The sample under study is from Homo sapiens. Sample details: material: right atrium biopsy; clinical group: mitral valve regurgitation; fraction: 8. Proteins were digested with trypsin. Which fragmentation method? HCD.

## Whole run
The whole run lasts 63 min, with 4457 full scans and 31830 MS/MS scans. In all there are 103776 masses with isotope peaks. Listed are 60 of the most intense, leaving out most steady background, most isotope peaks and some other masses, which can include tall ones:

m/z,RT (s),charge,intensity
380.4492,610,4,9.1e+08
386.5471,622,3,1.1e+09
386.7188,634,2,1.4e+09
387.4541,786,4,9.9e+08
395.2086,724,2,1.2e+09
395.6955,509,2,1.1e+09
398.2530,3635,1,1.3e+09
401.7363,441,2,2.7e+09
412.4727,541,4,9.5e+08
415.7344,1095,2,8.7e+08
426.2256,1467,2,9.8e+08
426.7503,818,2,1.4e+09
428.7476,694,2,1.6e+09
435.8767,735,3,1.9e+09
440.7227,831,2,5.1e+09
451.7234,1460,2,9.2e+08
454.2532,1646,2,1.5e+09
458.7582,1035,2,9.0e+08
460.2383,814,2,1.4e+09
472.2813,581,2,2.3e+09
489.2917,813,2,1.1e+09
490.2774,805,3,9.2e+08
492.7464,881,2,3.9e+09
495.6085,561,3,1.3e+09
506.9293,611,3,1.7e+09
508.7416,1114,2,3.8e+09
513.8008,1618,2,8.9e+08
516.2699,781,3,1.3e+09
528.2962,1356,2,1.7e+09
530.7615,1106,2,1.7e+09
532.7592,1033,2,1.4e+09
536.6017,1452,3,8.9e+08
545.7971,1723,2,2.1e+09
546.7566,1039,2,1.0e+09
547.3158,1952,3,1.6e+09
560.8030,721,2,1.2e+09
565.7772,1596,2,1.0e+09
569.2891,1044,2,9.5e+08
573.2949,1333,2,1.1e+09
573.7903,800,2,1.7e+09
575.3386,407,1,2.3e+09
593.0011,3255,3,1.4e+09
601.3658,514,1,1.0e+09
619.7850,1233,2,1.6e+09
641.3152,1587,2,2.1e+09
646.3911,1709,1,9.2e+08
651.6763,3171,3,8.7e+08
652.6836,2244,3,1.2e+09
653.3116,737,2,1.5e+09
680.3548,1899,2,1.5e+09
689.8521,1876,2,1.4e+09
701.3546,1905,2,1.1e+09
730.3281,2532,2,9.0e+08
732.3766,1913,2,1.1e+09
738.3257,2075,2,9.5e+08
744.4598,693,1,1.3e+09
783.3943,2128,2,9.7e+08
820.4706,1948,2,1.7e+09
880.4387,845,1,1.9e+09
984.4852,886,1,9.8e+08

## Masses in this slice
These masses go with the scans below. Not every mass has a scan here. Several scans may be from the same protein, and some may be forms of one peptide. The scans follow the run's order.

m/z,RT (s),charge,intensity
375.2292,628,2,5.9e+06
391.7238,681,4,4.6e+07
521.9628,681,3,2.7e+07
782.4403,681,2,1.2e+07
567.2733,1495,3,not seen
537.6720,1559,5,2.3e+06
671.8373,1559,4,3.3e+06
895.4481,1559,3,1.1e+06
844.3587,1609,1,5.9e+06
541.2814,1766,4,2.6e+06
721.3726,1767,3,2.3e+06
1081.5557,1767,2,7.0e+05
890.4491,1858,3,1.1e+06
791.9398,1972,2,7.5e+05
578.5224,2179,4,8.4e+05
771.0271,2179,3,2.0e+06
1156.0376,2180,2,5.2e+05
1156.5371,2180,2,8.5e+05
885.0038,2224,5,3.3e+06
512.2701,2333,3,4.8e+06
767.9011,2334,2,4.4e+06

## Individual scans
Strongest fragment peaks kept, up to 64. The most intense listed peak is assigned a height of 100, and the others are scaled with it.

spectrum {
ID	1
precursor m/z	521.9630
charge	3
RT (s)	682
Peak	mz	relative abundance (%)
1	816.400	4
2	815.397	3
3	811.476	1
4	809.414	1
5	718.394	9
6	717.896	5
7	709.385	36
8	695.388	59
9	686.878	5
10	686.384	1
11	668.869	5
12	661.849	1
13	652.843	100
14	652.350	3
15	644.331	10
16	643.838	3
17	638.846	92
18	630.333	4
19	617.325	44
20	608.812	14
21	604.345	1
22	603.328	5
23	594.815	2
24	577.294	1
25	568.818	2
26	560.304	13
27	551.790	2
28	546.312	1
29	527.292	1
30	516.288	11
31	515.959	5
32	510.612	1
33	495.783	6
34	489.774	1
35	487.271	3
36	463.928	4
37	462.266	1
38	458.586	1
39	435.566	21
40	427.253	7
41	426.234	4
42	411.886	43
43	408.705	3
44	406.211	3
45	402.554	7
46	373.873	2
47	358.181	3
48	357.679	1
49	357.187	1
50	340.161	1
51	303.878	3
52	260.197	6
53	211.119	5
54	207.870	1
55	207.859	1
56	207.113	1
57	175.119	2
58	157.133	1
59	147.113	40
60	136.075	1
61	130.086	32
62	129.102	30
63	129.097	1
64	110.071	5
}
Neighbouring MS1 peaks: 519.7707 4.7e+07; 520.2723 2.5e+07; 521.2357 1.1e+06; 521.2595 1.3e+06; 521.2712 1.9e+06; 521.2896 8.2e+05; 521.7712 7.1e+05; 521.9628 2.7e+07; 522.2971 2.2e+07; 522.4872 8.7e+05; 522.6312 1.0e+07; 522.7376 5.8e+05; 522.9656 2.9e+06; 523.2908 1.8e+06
Assignment: ARELGLGRHENAIK [0.99]
Explained peaks:
| m/z | ion |
|---|---|
| 110.071 | imm(H) |
| 129.102 | y1-H2O |
| 130.086 | y1-NH3 |
| 147.113 | y1 |
| 211.119 | b2-NH3 |
| 260.197 | y2 |
| 340.161 | b3-NH3 |
| 357.187 | b3 |
| 427.253 | b8²⁺ |
| 487.271 | b9-NH3²⁺ |
| 495.783 | b9²⁺ |
| 515.959 | precursor-H2O³⁺ |
| 516.288 | precursor-NH3³⁺ |
| 527.292 | b5 |
| 551.790 | b10-NH3²⁺ |
| 560.304 | b10²⁺ |
| 604.345 | y11²⁺ |
| 608.812 | b11-NH3²⁺ |
| 617.325 | b11²⁺ |
| 643.838 | b12-H2O²⁺ |
| 644.331 | b12-NH3²⁺ |
| 652.843 | b12²⁺ |
| 668.869 | y12²⁺ |
| 709.385 | b13²⁺ |

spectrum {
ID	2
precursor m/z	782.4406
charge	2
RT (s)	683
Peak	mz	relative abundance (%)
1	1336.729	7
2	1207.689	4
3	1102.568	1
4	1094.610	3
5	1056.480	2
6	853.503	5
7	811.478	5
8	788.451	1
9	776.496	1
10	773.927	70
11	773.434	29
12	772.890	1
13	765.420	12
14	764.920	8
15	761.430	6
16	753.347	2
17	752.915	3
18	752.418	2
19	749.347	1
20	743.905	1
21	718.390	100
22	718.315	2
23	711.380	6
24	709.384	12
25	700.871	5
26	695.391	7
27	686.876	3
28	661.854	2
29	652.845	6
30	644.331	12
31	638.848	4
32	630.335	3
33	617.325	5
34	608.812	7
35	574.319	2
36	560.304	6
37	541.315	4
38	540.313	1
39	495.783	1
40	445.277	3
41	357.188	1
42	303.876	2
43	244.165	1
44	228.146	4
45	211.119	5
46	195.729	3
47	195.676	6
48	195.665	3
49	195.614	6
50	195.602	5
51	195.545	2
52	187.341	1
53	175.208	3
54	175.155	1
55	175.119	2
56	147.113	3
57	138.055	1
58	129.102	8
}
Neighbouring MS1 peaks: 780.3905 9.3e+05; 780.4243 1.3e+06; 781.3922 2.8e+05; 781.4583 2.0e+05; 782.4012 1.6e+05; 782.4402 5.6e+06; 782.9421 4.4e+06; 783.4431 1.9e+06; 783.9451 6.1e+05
Same neutral mass as scan 1, at another charge and at about the same time. Shared peaks include scan 1's b3, b9²⁺, b10²⁺, b11²⁺, b12²⁺, b13²⁺ and y1.
Assignment: ARELGLGRHENAIK [0.99]
Explained peaks:
| m/z | ion |
|---|---|
| 129.102 | y1-H2O |
| 147.113 | y1 |
| 211.119 | b2-NH3 |
| 228.146 | b2 |
| 357.188 | b3 |
| 445.277 | y4 |
| 495.783 | b9²⁺ |
| 560.304 | b10²⁺ |
| 574.319 | y5 |
| 608.812 | b11-NH3²⁺ |
| 617.325 | b11²⁺ |
| 644.331 | b12-NH3²⁺ |
| 652.845 | b12²⁺ |
| 700.871 | b13-NH3²⁺ |
| 709.384 | b13²⁺ |
| 711.380 | y6 |
| 773.434 | precursor-H2O²⁺ |
| 773.927 | precursor-NH3²⁺ |
| 853.503 | b8 |
| 1094.610 | y10 |
| 1102.568 | b10-NH3 |
| 1207.689 | y11 |
| 1336.729 | y12 |

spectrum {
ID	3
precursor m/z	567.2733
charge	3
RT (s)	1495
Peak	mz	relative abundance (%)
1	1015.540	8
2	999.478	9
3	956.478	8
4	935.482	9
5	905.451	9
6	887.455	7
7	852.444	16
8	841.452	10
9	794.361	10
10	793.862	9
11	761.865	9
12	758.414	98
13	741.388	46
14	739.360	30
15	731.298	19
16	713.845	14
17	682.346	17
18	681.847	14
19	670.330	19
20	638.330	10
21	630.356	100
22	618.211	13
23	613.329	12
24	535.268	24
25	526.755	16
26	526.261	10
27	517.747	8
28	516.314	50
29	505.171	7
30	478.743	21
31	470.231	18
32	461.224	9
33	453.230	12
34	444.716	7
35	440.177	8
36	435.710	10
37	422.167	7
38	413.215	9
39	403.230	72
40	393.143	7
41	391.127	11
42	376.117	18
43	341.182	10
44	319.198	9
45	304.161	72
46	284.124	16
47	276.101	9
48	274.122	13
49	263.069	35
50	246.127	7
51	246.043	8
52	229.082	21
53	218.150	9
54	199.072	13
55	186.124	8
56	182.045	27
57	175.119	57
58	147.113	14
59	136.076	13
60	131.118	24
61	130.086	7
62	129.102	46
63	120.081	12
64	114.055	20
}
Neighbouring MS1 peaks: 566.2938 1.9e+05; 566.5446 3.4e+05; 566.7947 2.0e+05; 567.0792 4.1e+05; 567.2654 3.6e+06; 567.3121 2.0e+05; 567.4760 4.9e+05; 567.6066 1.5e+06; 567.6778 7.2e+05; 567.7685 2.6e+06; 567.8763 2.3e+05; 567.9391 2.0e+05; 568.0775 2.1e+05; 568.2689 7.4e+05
Assignment: IC[+57.0215]SPDKM[+15.9949]IGFSETAK [0.99]
Explained peaks:
| m/z | ion |
|---|---|
| 120.081 | imm(F) |
| 129.102 | y1-H2O |
| 130.086 | y1-NH3 |
| 147.113 | y1 |
| 218.150 | y2 |
| 246.127 | a2 |
| 274.122 | b2 |
| 319.198 | y3 |
| 535.268 | y5 |
| 638.330 | y12-CH4SO²⁺ |
| 670.330 | y12²⁺ |
| 681.847 | y13-CH4SO²⁺ |
| 682.346 | y6 |
| 713.845 | y13²⁺ |
| 739.360 | y7 |
| 761.865 | y14-CH4SO²⁺ |
| 793.862 | y14²⁺ |
| 794.361 | y14²⁺+i |
| 852.444 | y8 |
| 935.482 | y9-CH4SO |
| 999.478 | y9 |

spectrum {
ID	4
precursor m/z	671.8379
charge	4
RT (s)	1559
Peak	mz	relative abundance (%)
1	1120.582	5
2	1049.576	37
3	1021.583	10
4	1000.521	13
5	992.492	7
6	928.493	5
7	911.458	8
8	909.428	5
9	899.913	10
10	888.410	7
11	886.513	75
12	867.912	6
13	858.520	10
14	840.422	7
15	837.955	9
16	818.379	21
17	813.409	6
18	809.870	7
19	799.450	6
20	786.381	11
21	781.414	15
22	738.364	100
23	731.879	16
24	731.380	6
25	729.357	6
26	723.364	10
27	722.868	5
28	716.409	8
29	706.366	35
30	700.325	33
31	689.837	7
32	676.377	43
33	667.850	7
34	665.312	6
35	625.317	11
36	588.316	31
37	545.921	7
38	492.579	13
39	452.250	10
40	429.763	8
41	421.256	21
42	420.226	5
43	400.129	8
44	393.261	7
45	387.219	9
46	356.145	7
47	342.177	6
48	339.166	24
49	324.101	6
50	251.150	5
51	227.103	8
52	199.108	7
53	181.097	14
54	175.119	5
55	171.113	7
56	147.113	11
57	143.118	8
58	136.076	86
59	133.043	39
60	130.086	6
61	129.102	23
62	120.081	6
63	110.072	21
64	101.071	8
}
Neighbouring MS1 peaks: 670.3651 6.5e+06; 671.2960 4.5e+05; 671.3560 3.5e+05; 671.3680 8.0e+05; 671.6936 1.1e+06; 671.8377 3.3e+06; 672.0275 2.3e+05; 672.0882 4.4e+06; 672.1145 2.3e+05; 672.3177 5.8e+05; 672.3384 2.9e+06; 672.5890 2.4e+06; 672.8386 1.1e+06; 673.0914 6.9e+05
Assignment: AVLHPTGPLYC[+57.0215]PEEKEM[+15.9949]KPAC[+57.0215]IK [0.99]
Explained peaks:
| m/z | ion |
|---|---|
| 110.072 | imm(H) |
| 129.102 | y1-H2O |
| 130.086 | y1-NH3 |
| 133.043 | imm(C(cam)) |
| 136.076 | imm(Y) |
| 143.118 | a2 |
| 147.113 | y1 |
| 171.113 | b2 |
| 181.097 | int(PT-H2O) |
| 199.108 | int(PT) |
| 227.103 | int(PE) |
| 251.150 | int(LH) |
| 324.101 | int(YC[+57.0215]) |
| 356.145 | int(PEE) |
| 387.219 | b8²⁺ |
| 393.261 | a4 |
| 420.226 | y3 |
| 421.256 | b4 |
| 492.579 | y12³⁺ |
| 545.921 | y13³⁺ |
| 588.316 | y5 |
| 625.317 | y10²⁺ |
| 676.377 | b7 |
| 689.837 | y11²⁺ |
| 706.366 | y12-CH4SO²⁺ |
| 716.409 | y6 |
| 729.357 | y12-H2O²⁺ |
| 738.364 | y12²⁺ |
| 786.381 | y13-CH4SO²⁺ |
| 799.450 | y7-CH4SO |
| 809.870 | y13-NH3²⁺ |
| 818.379 | y13²⁺ |
| 858.520 | a9 |
| 867.912 | y14-CH4SO²⁺ |
| 886.513 | b9 |
| 899.913 | y14²⁺ |
| 928.493 | y8-CH4SO |
| 992.492 | y8 |
| 1021.583 | a10 |
| 1049.576 | b10 |
| 1120.582 | y9 |

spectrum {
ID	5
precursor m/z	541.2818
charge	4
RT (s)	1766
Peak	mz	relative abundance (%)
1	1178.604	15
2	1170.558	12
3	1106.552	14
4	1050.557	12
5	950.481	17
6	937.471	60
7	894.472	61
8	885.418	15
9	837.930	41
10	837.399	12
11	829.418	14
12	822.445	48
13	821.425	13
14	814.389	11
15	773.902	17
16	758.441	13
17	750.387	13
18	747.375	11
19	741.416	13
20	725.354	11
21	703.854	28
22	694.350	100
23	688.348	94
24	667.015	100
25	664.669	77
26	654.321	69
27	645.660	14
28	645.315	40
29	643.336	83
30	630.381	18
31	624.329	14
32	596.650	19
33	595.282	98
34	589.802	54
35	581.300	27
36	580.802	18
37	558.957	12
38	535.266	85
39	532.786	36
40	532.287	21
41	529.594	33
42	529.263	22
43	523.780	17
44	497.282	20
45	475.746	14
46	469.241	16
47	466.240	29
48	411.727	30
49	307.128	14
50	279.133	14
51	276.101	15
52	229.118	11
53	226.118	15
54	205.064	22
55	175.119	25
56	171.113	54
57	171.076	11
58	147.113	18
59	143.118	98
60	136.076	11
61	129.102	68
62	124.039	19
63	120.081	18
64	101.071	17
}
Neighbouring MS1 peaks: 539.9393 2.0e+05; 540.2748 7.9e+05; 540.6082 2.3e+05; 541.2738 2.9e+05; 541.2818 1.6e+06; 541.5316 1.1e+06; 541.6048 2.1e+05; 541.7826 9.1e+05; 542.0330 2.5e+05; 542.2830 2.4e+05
Assignment: VAGM[+15.9949]LQRPDQLDKVEQYR [0.99]
Explained peaks:
| m/z | ion |
|---|---|
| 101.071 | imm(Q) |
| 136.076 | imm(Y) |
| 143.118 | a2 |
| 171.113 | b2 |
| 175.119 | y1 |
| 205.064 | int(GM[+15.9949]) |
| 229.118 | int(LD) |
| 276.101 | int(AGM[+15.9949]) |
| 411.727 | y6²⁺ |
| 466.240 | y3 |
| 469.241 | y7²⁺ |
| 558.957 | y13³⁺ |
| 580.802 | y9-H2O²⁺ |
| 581.300 | y9-NH3²⁺ |
| 595.282 | y4 |
| 596.650 | y14³⁺ |
| 645.660 | y15³⁺ |
| 664.669 | y16³⁺ |
| 688.348 | y17³⁺ |
| 694.350 | y5 |
| 773.902 | y12²⁺ |
| 822.445 | y6 |
| 829.418 | y13-NH3²⁺ |
| 837.930 | y13²⁺ |
| 894.472 | y14²⁺ |
| 937.471 | y7 |
| 1050.557 | y8 |
| 1178.604 | y9 |

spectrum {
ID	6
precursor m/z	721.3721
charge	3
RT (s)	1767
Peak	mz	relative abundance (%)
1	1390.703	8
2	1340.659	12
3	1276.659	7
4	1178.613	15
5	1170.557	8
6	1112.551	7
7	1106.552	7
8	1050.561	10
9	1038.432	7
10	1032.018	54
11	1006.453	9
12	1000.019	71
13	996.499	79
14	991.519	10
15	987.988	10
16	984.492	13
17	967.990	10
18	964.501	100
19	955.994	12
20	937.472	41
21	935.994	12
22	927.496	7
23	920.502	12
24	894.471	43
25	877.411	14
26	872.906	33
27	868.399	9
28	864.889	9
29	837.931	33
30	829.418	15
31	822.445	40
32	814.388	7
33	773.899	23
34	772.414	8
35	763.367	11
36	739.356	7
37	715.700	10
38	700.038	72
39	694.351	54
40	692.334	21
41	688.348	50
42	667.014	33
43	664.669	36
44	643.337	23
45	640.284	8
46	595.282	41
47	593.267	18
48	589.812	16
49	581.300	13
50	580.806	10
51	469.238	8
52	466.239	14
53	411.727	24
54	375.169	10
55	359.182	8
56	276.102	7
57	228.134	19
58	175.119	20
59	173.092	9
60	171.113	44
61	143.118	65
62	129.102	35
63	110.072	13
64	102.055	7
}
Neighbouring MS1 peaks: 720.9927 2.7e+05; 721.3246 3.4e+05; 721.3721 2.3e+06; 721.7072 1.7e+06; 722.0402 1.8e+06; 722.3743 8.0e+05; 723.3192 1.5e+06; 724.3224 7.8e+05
Same neutral mass as scan 5, in a different charge state and at about the same time. Shared peaks include that scan's y7²⁺, y8, y9, y12²⁺, y13²⁺, y14²⁺, y16³⁺ and y17³⁺.
Assignment: VAGM[+15.9949]LQRPDQLDKVEQYR [0.99]
Explained peaks:
| m/z | ion |
|---|---|
| 102.055 | imm(E) |
| 143.118 | a2 |
| 171.113 | b2 |
| 175.119 | y1 |
| 228.134 | b3 |
| 276.102 | int(AGM[+15.9949]) |
| 375.169 | b4 |
| 411.727 | y6²⁺ |
| 466.239 | y3 |
| 469.238 | y7²⁺ |
| 580.806 | y9-H2O²⁺ |
| 581.300 | y9-NH3²⁺ |
| 589.812 | y9²⁺ |
| 595.282 | y4 |
| 664.669 | y16³⁺ |
| 688.348 | y17³⁺ |
| 694.351 | y5 |
| 700.038 | precursor-CH4SO³⁺ |
| 715.700 | precursor-NH3³⁺ |
| 772.414 | b7 |
| 773.899 | y12²⁺ |
| 822.445 | y6 |
| 829.418 | y13-NH3²⁺ |
| 837.931 | y13²⁺ |
| 894.471 | y14²⁺ |
| 935.994 | y15-CH4SO²⁺ |
| 937.472 | y7 |
| 964.501 | y16-CH4SO²⁺ |
| 967.990 | y15²⁺ |
| 984.492 | b9 |
| 987.988 | y16-NH3²⁺ |
| 996.499 | y16²⁺ |
| 1000.019 | y17-CH4SO²⁺ |
| 1032.018 | y17²⁺ |
| 1050.561 | y8 |
| 1112.551 | b10 |
| 1178.613 | y9 |
| 1276.659 | b12-CH4SO |
| 1340.659 | b12 |
| 1390.703 | y11 |

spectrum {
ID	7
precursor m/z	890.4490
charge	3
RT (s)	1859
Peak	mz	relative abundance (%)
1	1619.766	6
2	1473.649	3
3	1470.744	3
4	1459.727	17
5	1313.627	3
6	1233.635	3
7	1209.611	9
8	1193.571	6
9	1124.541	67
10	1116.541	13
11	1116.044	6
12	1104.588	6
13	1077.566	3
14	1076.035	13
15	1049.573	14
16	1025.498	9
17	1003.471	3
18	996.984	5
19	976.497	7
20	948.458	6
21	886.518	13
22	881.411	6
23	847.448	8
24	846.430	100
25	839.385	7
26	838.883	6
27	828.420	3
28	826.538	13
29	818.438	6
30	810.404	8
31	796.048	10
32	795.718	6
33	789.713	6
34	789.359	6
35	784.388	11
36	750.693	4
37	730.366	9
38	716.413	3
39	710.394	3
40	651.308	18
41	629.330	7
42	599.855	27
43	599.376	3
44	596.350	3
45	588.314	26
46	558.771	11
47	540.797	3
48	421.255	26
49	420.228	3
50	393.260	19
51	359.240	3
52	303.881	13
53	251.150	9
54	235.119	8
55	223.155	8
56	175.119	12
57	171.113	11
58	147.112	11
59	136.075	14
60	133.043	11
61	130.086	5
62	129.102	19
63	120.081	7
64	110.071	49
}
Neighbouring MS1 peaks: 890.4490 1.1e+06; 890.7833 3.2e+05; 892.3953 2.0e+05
Assignment: AVLHPTGPLYC[+57.0215]PEEKEMKPAC[+57.0215]IK via the M+1 peak [0.99]
Explained peaks:
| m/z | ion |
|---|---|
| 110.071 | imm(H) |
| 129.102 | y1-H2O |
| 130.086 | y1-NH3 |
| 133.043 | imm(C(cam)) |
| 136.075 | imm(Y) |
| 147.112 | y1 |
| 171.113 | b2 |
| 223.155 | int(LH-CO) |
| 235.119 | int(HP) |
| 251.150 | int(LH) |
| 393.260 | a4 |
| 420.228 | y3 |
| 421.255 | b4 |
| 588.314 | y5 |
| 629.330 | int(PTGPLY) |
| 716.413 | y6 |
| 730.366 | y12²⁺ |
| 795.718 | y20³⁺ |
| 796.048 | y20³⁺+i |
| 847.448 | y7 |
| 886.518 | b9 |
| 948.458 | y15²⁺ |
| 976.497 | y8 |
| 996.984 | y16²⁺ |
| 1025.498 | y17²⁺ |
| 1049.573 | b10 |
| 1076.035 | y18²⁺ |
| 1104.588 | y9 |
| 1116.044 | b20-H2O²⁺ |
| 1116.541 | b20-NH3²⁺ |
| 1124.541 | y19²⁺ |
| 1209.611 | b11 |
| 1233.635 | y10 |
| 1459.727 | y12 |
| 1619.766 | y13 |

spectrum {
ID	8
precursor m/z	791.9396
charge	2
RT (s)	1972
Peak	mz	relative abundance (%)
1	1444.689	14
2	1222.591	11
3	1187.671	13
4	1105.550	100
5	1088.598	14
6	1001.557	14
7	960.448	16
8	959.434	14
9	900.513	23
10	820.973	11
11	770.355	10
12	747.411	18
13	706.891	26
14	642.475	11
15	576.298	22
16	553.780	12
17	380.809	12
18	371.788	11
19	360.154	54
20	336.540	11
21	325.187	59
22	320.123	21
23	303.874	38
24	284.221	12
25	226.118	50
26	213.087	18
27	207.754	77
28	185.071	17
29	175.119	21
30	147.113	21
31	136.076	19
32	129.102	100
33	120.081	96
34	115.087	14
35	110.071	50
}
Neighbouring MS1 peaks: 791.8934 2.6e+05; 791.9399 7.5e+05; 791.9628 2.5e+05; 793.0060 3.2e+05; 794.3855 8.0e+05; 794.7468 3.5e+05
Assignment: not identified

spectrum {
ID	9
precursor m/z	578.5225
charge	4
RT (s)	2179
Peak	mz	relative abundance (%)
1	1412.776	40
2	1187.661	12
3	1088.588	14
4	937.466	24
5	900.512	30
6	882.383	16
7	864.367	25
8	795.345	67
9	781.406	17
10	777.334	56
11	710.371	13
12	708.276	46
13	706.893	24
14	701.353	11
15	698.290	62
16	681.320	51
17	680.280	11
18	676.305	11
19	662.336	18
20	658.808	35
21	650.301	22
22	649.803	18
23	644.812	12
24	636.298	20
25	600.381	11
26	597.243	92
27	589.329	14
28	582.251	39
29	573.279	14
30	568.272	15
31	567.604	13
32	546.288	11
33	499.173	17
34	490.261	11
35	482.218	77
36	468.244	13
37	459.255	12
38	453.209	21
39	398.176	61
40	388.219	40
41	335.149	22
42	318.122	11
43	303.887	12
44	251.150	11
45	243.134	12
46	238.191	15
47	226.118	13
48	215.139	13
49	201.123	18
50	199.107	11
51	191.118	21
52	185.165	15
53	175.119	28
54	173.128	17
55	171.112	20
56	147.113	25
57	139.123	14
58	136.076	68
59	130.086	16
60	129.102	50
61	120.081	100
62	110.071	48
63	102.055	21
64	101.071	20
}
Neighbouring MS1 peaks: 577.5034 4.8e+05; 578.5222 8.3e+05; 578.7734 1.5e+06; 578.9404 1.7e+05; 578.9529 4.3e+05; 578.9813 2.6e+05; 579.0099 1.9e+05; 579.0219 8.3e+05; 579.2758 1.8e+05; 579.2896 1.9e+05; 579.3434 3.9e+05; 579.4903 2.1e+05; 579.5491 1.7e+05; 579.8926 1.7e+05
Assignment: SDLHEVKQEYSISPTDFC[+57.0215]R [0.99]
Explained peaks:
| m/z | ion |
|---|---|
| 101.071 | imm(Q) |
| 102.055 | imm(E) |
| 110.071 | imm(H) |
| 120.081 | imm(F) |
| 136.076 | imm(Y) |
| 171.112 | int(PT-CO) |
| 173.128 | int(SI-CO) |
| 175.119 | y1 |
| 199.107 | int(PT) |
| 201.123 | int(SI) |
| 251.150 | int(LH) |
| 318.122 | y2-NH3 |
| 335.149 | y2 |
| 398.176 | y6²⁺ |
| 453.209 | b4 |
| 482.218 | y3 |
| 582.251 | b5 |
| 597.243 | y4 |
| 649.803 | b11-H2O²⁺ |
| 650.301 | b11-NH3²⁺ |
| 658.808 | b11²⁺ |
| 680.280 | y5-H2O |
| 681.320 | b6 |
| 698.290 | y5 |
| 777.334 | y6-H2O |
| 795.345 | y6 |
| 864.367 | y7-H2O |
| 882.383 | y7 |
| 937.466 | b8 |

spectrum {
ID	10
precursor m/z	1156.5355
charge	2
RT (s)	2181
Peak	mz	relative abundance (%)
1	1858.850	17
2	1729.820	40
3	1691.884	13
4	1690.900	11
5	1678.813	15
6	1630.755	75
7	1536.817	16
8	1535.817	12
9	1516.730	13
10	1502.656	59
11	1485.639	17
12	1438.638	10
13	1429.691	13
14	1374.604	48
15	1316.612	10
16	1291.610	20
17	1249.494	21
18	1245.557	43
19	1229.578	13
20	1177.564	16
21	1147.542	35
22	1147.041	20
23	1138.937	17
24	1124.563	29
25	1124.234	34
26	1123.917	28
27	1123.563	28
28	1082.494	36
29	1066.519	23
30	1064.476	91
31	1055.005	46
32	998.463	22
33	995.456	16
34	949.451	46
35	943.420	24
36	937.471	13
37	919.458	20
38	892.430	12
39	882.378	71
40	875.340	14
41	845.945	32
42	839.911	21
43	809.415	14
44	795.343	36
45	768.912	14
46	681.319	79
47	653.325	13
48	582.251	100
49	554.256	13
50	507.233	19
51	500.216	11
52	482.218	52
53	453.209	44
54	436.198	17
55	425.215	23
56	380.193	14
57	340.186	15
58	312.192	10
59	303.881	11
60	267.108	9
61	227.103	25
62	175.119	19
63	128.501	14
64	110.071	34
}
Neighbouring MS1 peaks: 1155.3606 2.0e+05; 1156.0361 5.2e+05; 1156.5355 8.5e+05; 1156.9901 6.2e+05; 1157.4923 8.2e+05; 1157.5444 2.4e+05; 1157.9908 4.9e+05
Assignment: SDLHEVKQEYSISPTDFC[+57.0215]R via the M+1 peak [0.99]
Explained peaks:
| m/z | ion |
|---|---|
| 110.071 | imm(H) |
| 175.119 | y1 |
| 267.108 | int(HE) |
| 380.193 | int(LHE) |
| 425.215 | a4 |
| 453.209 | b4 |
| 482.218 | y3 |
| 554.256 | a5 |
| 582.251 | b5 |
| 653.325 | a6 |
| 681.319 | b6 |
| 795.343 | y6 |
| 809.415 | b7 |
| 882.378 | y7 |
| 919.458 | b8-H2O |
| 937.471 | b8 |
| 995.456 | y8 |
| 998.463 | y16²⁺ |
| 1055.005 | y17²⁺ |
| 1064.476 | y9-H2O |
| 1066.519 | b9 |
| 1082.494 | y9 |
| 1147.041 | precursor-H2O²⁺ |
| 1147.542 | precursor-H2O²⁺+i |
| 1229.578 | b10 |
| 1245.557 | y10 |
| 1316.612 | b11 |
| 1374.604 | y11 |
| 1429.691 | b12 |
| 1485.639 | y12-NH3 |
| 1502.656 | y12 |
| 1516.730 | b13 |
| 1630.755 | y13 |
| 1729.820 | y14 |
| 1858.850 | y15 |

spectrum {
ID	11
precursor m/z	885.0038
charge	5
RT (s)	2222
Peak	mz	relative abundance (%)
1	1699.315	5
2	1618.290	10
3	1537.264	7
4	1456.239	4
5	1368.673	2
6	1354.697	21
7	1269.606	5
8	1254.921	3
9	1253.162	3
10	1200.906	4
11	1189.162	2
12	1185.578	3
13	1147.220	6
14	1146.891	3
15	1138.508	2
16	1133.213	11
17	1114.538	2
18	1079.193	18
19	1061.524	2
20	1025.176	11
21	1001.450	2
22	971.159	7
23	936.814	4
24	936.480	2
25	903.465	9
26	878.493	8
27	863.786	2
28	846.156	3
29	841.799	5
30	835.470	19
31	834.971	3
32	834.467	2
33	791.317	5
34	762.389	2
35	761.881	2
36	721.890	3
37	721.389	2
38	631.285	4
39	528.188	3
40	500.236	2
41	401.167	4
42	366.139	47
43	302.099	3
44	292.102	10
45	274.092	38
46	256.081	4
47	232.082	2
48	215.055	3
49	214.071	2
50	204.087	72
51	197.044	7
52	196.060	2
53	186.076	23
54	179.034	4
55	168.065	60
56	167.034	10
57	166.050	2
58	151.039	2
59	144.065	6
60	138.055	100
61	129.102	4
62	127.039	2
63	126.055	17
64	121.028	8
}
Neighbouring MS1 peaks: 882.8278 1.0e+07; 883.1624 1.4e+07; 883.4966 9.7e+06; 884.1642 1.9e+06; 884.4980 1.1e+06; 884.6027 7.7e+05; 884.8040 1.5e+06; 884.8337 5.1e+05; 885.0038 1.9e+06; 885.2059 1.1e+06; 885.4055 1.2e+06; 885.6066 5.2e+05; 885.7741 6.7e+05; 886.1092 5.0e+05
Assignment: KVC[+57.0215]QDC[+57.0215]PLLAPLN[+1913.6770]DTRVVHAAK via the M+2 peak [0.90]
Explained peaks:
| m/z | ion |
|---|---|
| 129.102 | y1-H2O |
| 138.055 | HexNAc fragment oxonium |
| 144.065 | HexNAc fragment oxonium |
| 168.065 | HexNAc-2H2O oxonium |
| 186.076 | HexNAc-H2O oxonium |
| 204.087 | HexNAc oxonium |
| 274.092 | NeuAc-H2O oxonium |
| 292.102 | NeuAc oxonium |
| 366.139 | HexHexNAc oxonium |
| 528.188 | Hex2HexNAc oxonium |
| 631.285 | b5 |
| 791.317 | b6 |
| 903.465 | Y1³⁺ |
| 971.159 | Y2³⁺ |
| 1001.450 | b8 |
| 1025.176 | Y3³⁺ |
| 1079.193 | Y4³⁺ |
| 1114.538 | b9 |
| 1133.213 | Y5³⁺ |
| 1185.578 | b10 |
| 1253.162 | Y0²⁺ |
| 1354.697 | Y1²⁺ |
| 1456.239 | Y2²⁺ |
| 1537.264 | Y3²⁺ |
| 1618.290 | Y4²⁺ |
| 1699.315 | Y5²⁺ |

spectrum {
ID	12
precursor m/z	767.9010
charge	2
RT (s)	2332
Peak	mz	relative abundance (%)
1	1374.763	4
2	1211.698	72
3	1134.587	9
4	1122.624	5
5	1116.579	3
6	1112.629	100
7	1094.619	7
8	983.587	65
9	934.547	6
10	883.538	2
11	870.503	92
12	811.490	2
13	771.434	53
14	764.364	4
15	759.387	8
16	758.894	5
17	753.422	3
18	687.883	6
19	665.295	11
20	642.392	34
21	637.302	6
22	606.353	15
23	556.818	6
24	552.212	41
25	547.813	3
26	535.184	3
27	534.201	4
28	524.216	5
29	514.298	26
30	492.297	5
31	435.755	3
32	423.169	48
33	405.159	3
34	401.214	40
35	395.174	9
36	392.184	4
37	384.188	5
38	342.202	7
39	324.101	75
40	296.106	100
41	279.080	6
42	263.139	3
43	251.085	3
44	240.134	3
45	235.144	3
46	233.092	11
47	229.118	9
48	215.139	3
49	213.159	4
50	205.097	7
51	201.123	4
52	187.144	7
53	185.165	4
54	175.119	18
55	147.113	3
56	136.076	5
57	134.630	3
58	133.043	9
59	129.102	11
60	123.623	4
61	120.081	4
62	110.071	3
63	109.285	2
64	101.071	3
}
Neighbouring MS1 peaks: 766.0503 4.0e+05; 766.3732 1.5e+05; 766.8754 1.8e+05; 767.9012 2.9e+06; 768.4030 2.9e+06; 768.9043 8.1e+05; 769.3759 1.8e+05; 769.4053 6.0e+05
Assignment: C[+57.0215]YVEIVEKLPER [0.99]
Explained peaks:
| m/z | ion |
|---|---|
| 133.043 | a1 |
| 136.076 | imm(Y) |
| 175.119 | y1 |
| 185.165 | int(IV-CO) |
| 201.123 | int(VE-CO) |
| 213.159 | int(IV) |
| 229.118 | int(VE) |
| 235.144 | int(YV-CO) |
| 263.139 | int(YV) |
| 296.106 | a2 |
| 324.101 | b2 |
| 342.202 | int(VEI) |
| 384.188 | y3-NH3 |
| 392.184 | int(YVE) |
| 395.174 | a3 |
| 401.214 | y3 |
| 405.159 | b3-H2O |
| 423.169 | b3 |
| 435.755 | y7²⁺ |
| 492.297 | y8²⁺ |
| 514.298 | y4 |
| 524.216 | a4 |
| 534.201 | b4-H2O |
| 547.813 | y9-H2O²⁺ |
| 552.212 | b4 |
| 556.818 | y9²⁺ |
| 606.353 | y10²⁺ |
| 637.302 | a5 |
| 642.392 | y5 |
| 665.295 | b5 |
| 687.883 | y11²⁺ |
| 753.422 | y6-H2O |
| 758.894 | precursor-H2O²⁺ |
| 759.387 | precursor-NH3²⁺ |
| 764.364 | b6 |
| 771.434 | y6 |
| 870.503 | y7 |
| 983.587 | y8 |
| 1094.619 | y9-H2O |
| 1112.629 | y9 |
| 1116.579 | b9-H2O |
| 1134.587 | b9 |
| 1211.698 | y10 |
| 1374.763 | y11 |

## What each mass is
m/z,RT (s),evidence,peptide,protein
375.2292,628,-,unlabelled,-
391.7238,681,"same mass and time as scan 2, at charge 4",ARELGLGRHENAIK,CAPN1
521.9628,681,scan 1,ARELGLGRHENAIK,CAPN1
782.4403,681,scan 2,ARELGLGRHENAIK,CAPN1
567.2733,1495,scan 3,IC[+57.0215]SPDKM[+15.9949]IGFSETAK,NSF
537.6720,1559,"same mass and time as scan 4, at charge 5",AVLHPTGPLYC[+57.0215]PEEKEM[+15.9949]KPAC[+57.0215]IK,RHOT1
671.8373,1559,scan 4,AVLHPTGPLYC[+57.0215]PEEKEM[+15.9949]KPAC[+57.0215]IK,RHOT1
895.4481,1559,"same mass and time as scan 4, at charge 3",AVLHPTGPLYC[+57.0215]PEEKEM[+15.9949]KPAC[+57.0215]IK,RHOT1
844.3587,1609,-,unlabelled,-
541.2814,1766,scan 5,VAGM[+15.9949]LQRPDQLDKVEQYR,EXOC3
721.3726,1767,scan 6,VAGM[+15.9949]LQRPDQLDKVEQYR,EXOC3
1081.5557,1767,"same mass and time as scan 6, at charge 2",VAGM[+15.9949]LQRPDQLDKVEQYR,EXOC3
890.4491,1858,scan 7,AVLHPTGPLYC[+57.0215]PEEKEMKPAC[+57.0215]IK via the M+1 peak,RHOT1
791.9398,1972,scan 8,unlabelled,-
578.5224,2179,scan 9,SDLHEVKQEYSISPTDFC[+57.0215]R,RHOT1
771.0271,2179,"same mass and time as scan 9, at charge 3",SDLHEVKQEYSISPTDFC[+57.0215]R,RHOT1
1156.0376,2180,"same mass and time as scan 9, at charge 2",SDLHEVKQEYSISPTDFC[+57.0215]R,RHOT1
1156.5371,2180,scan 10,SDLHEVKQEYSISPTDFC[+57.0215]R via the M+1 peak,RHOT1
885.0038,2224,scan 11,KVC[+57.0215]QDC[+57.0215]PLLAPLN[+1913.6770]DTRVVHAAK via the M+2 peak,AHSG
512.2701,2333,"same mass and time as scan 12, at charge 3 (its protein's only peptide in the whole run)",C[+57.0215]YVEIVEKLPER,ADPRHL1 (rests on one peptide)
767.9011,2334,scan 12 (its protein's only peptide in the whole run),C[+57.0215]YVEIVEKLPER,ADPRHL1 (rests on one peptide)

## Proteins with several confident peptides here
- Scans 4, 7, 9 and 10: 2 peptides of Mitochondrial Rho GTPase 1 (RHOT1, Q8IXI2). These scans cover residues 165-187 and 529-547 of its 618 residues.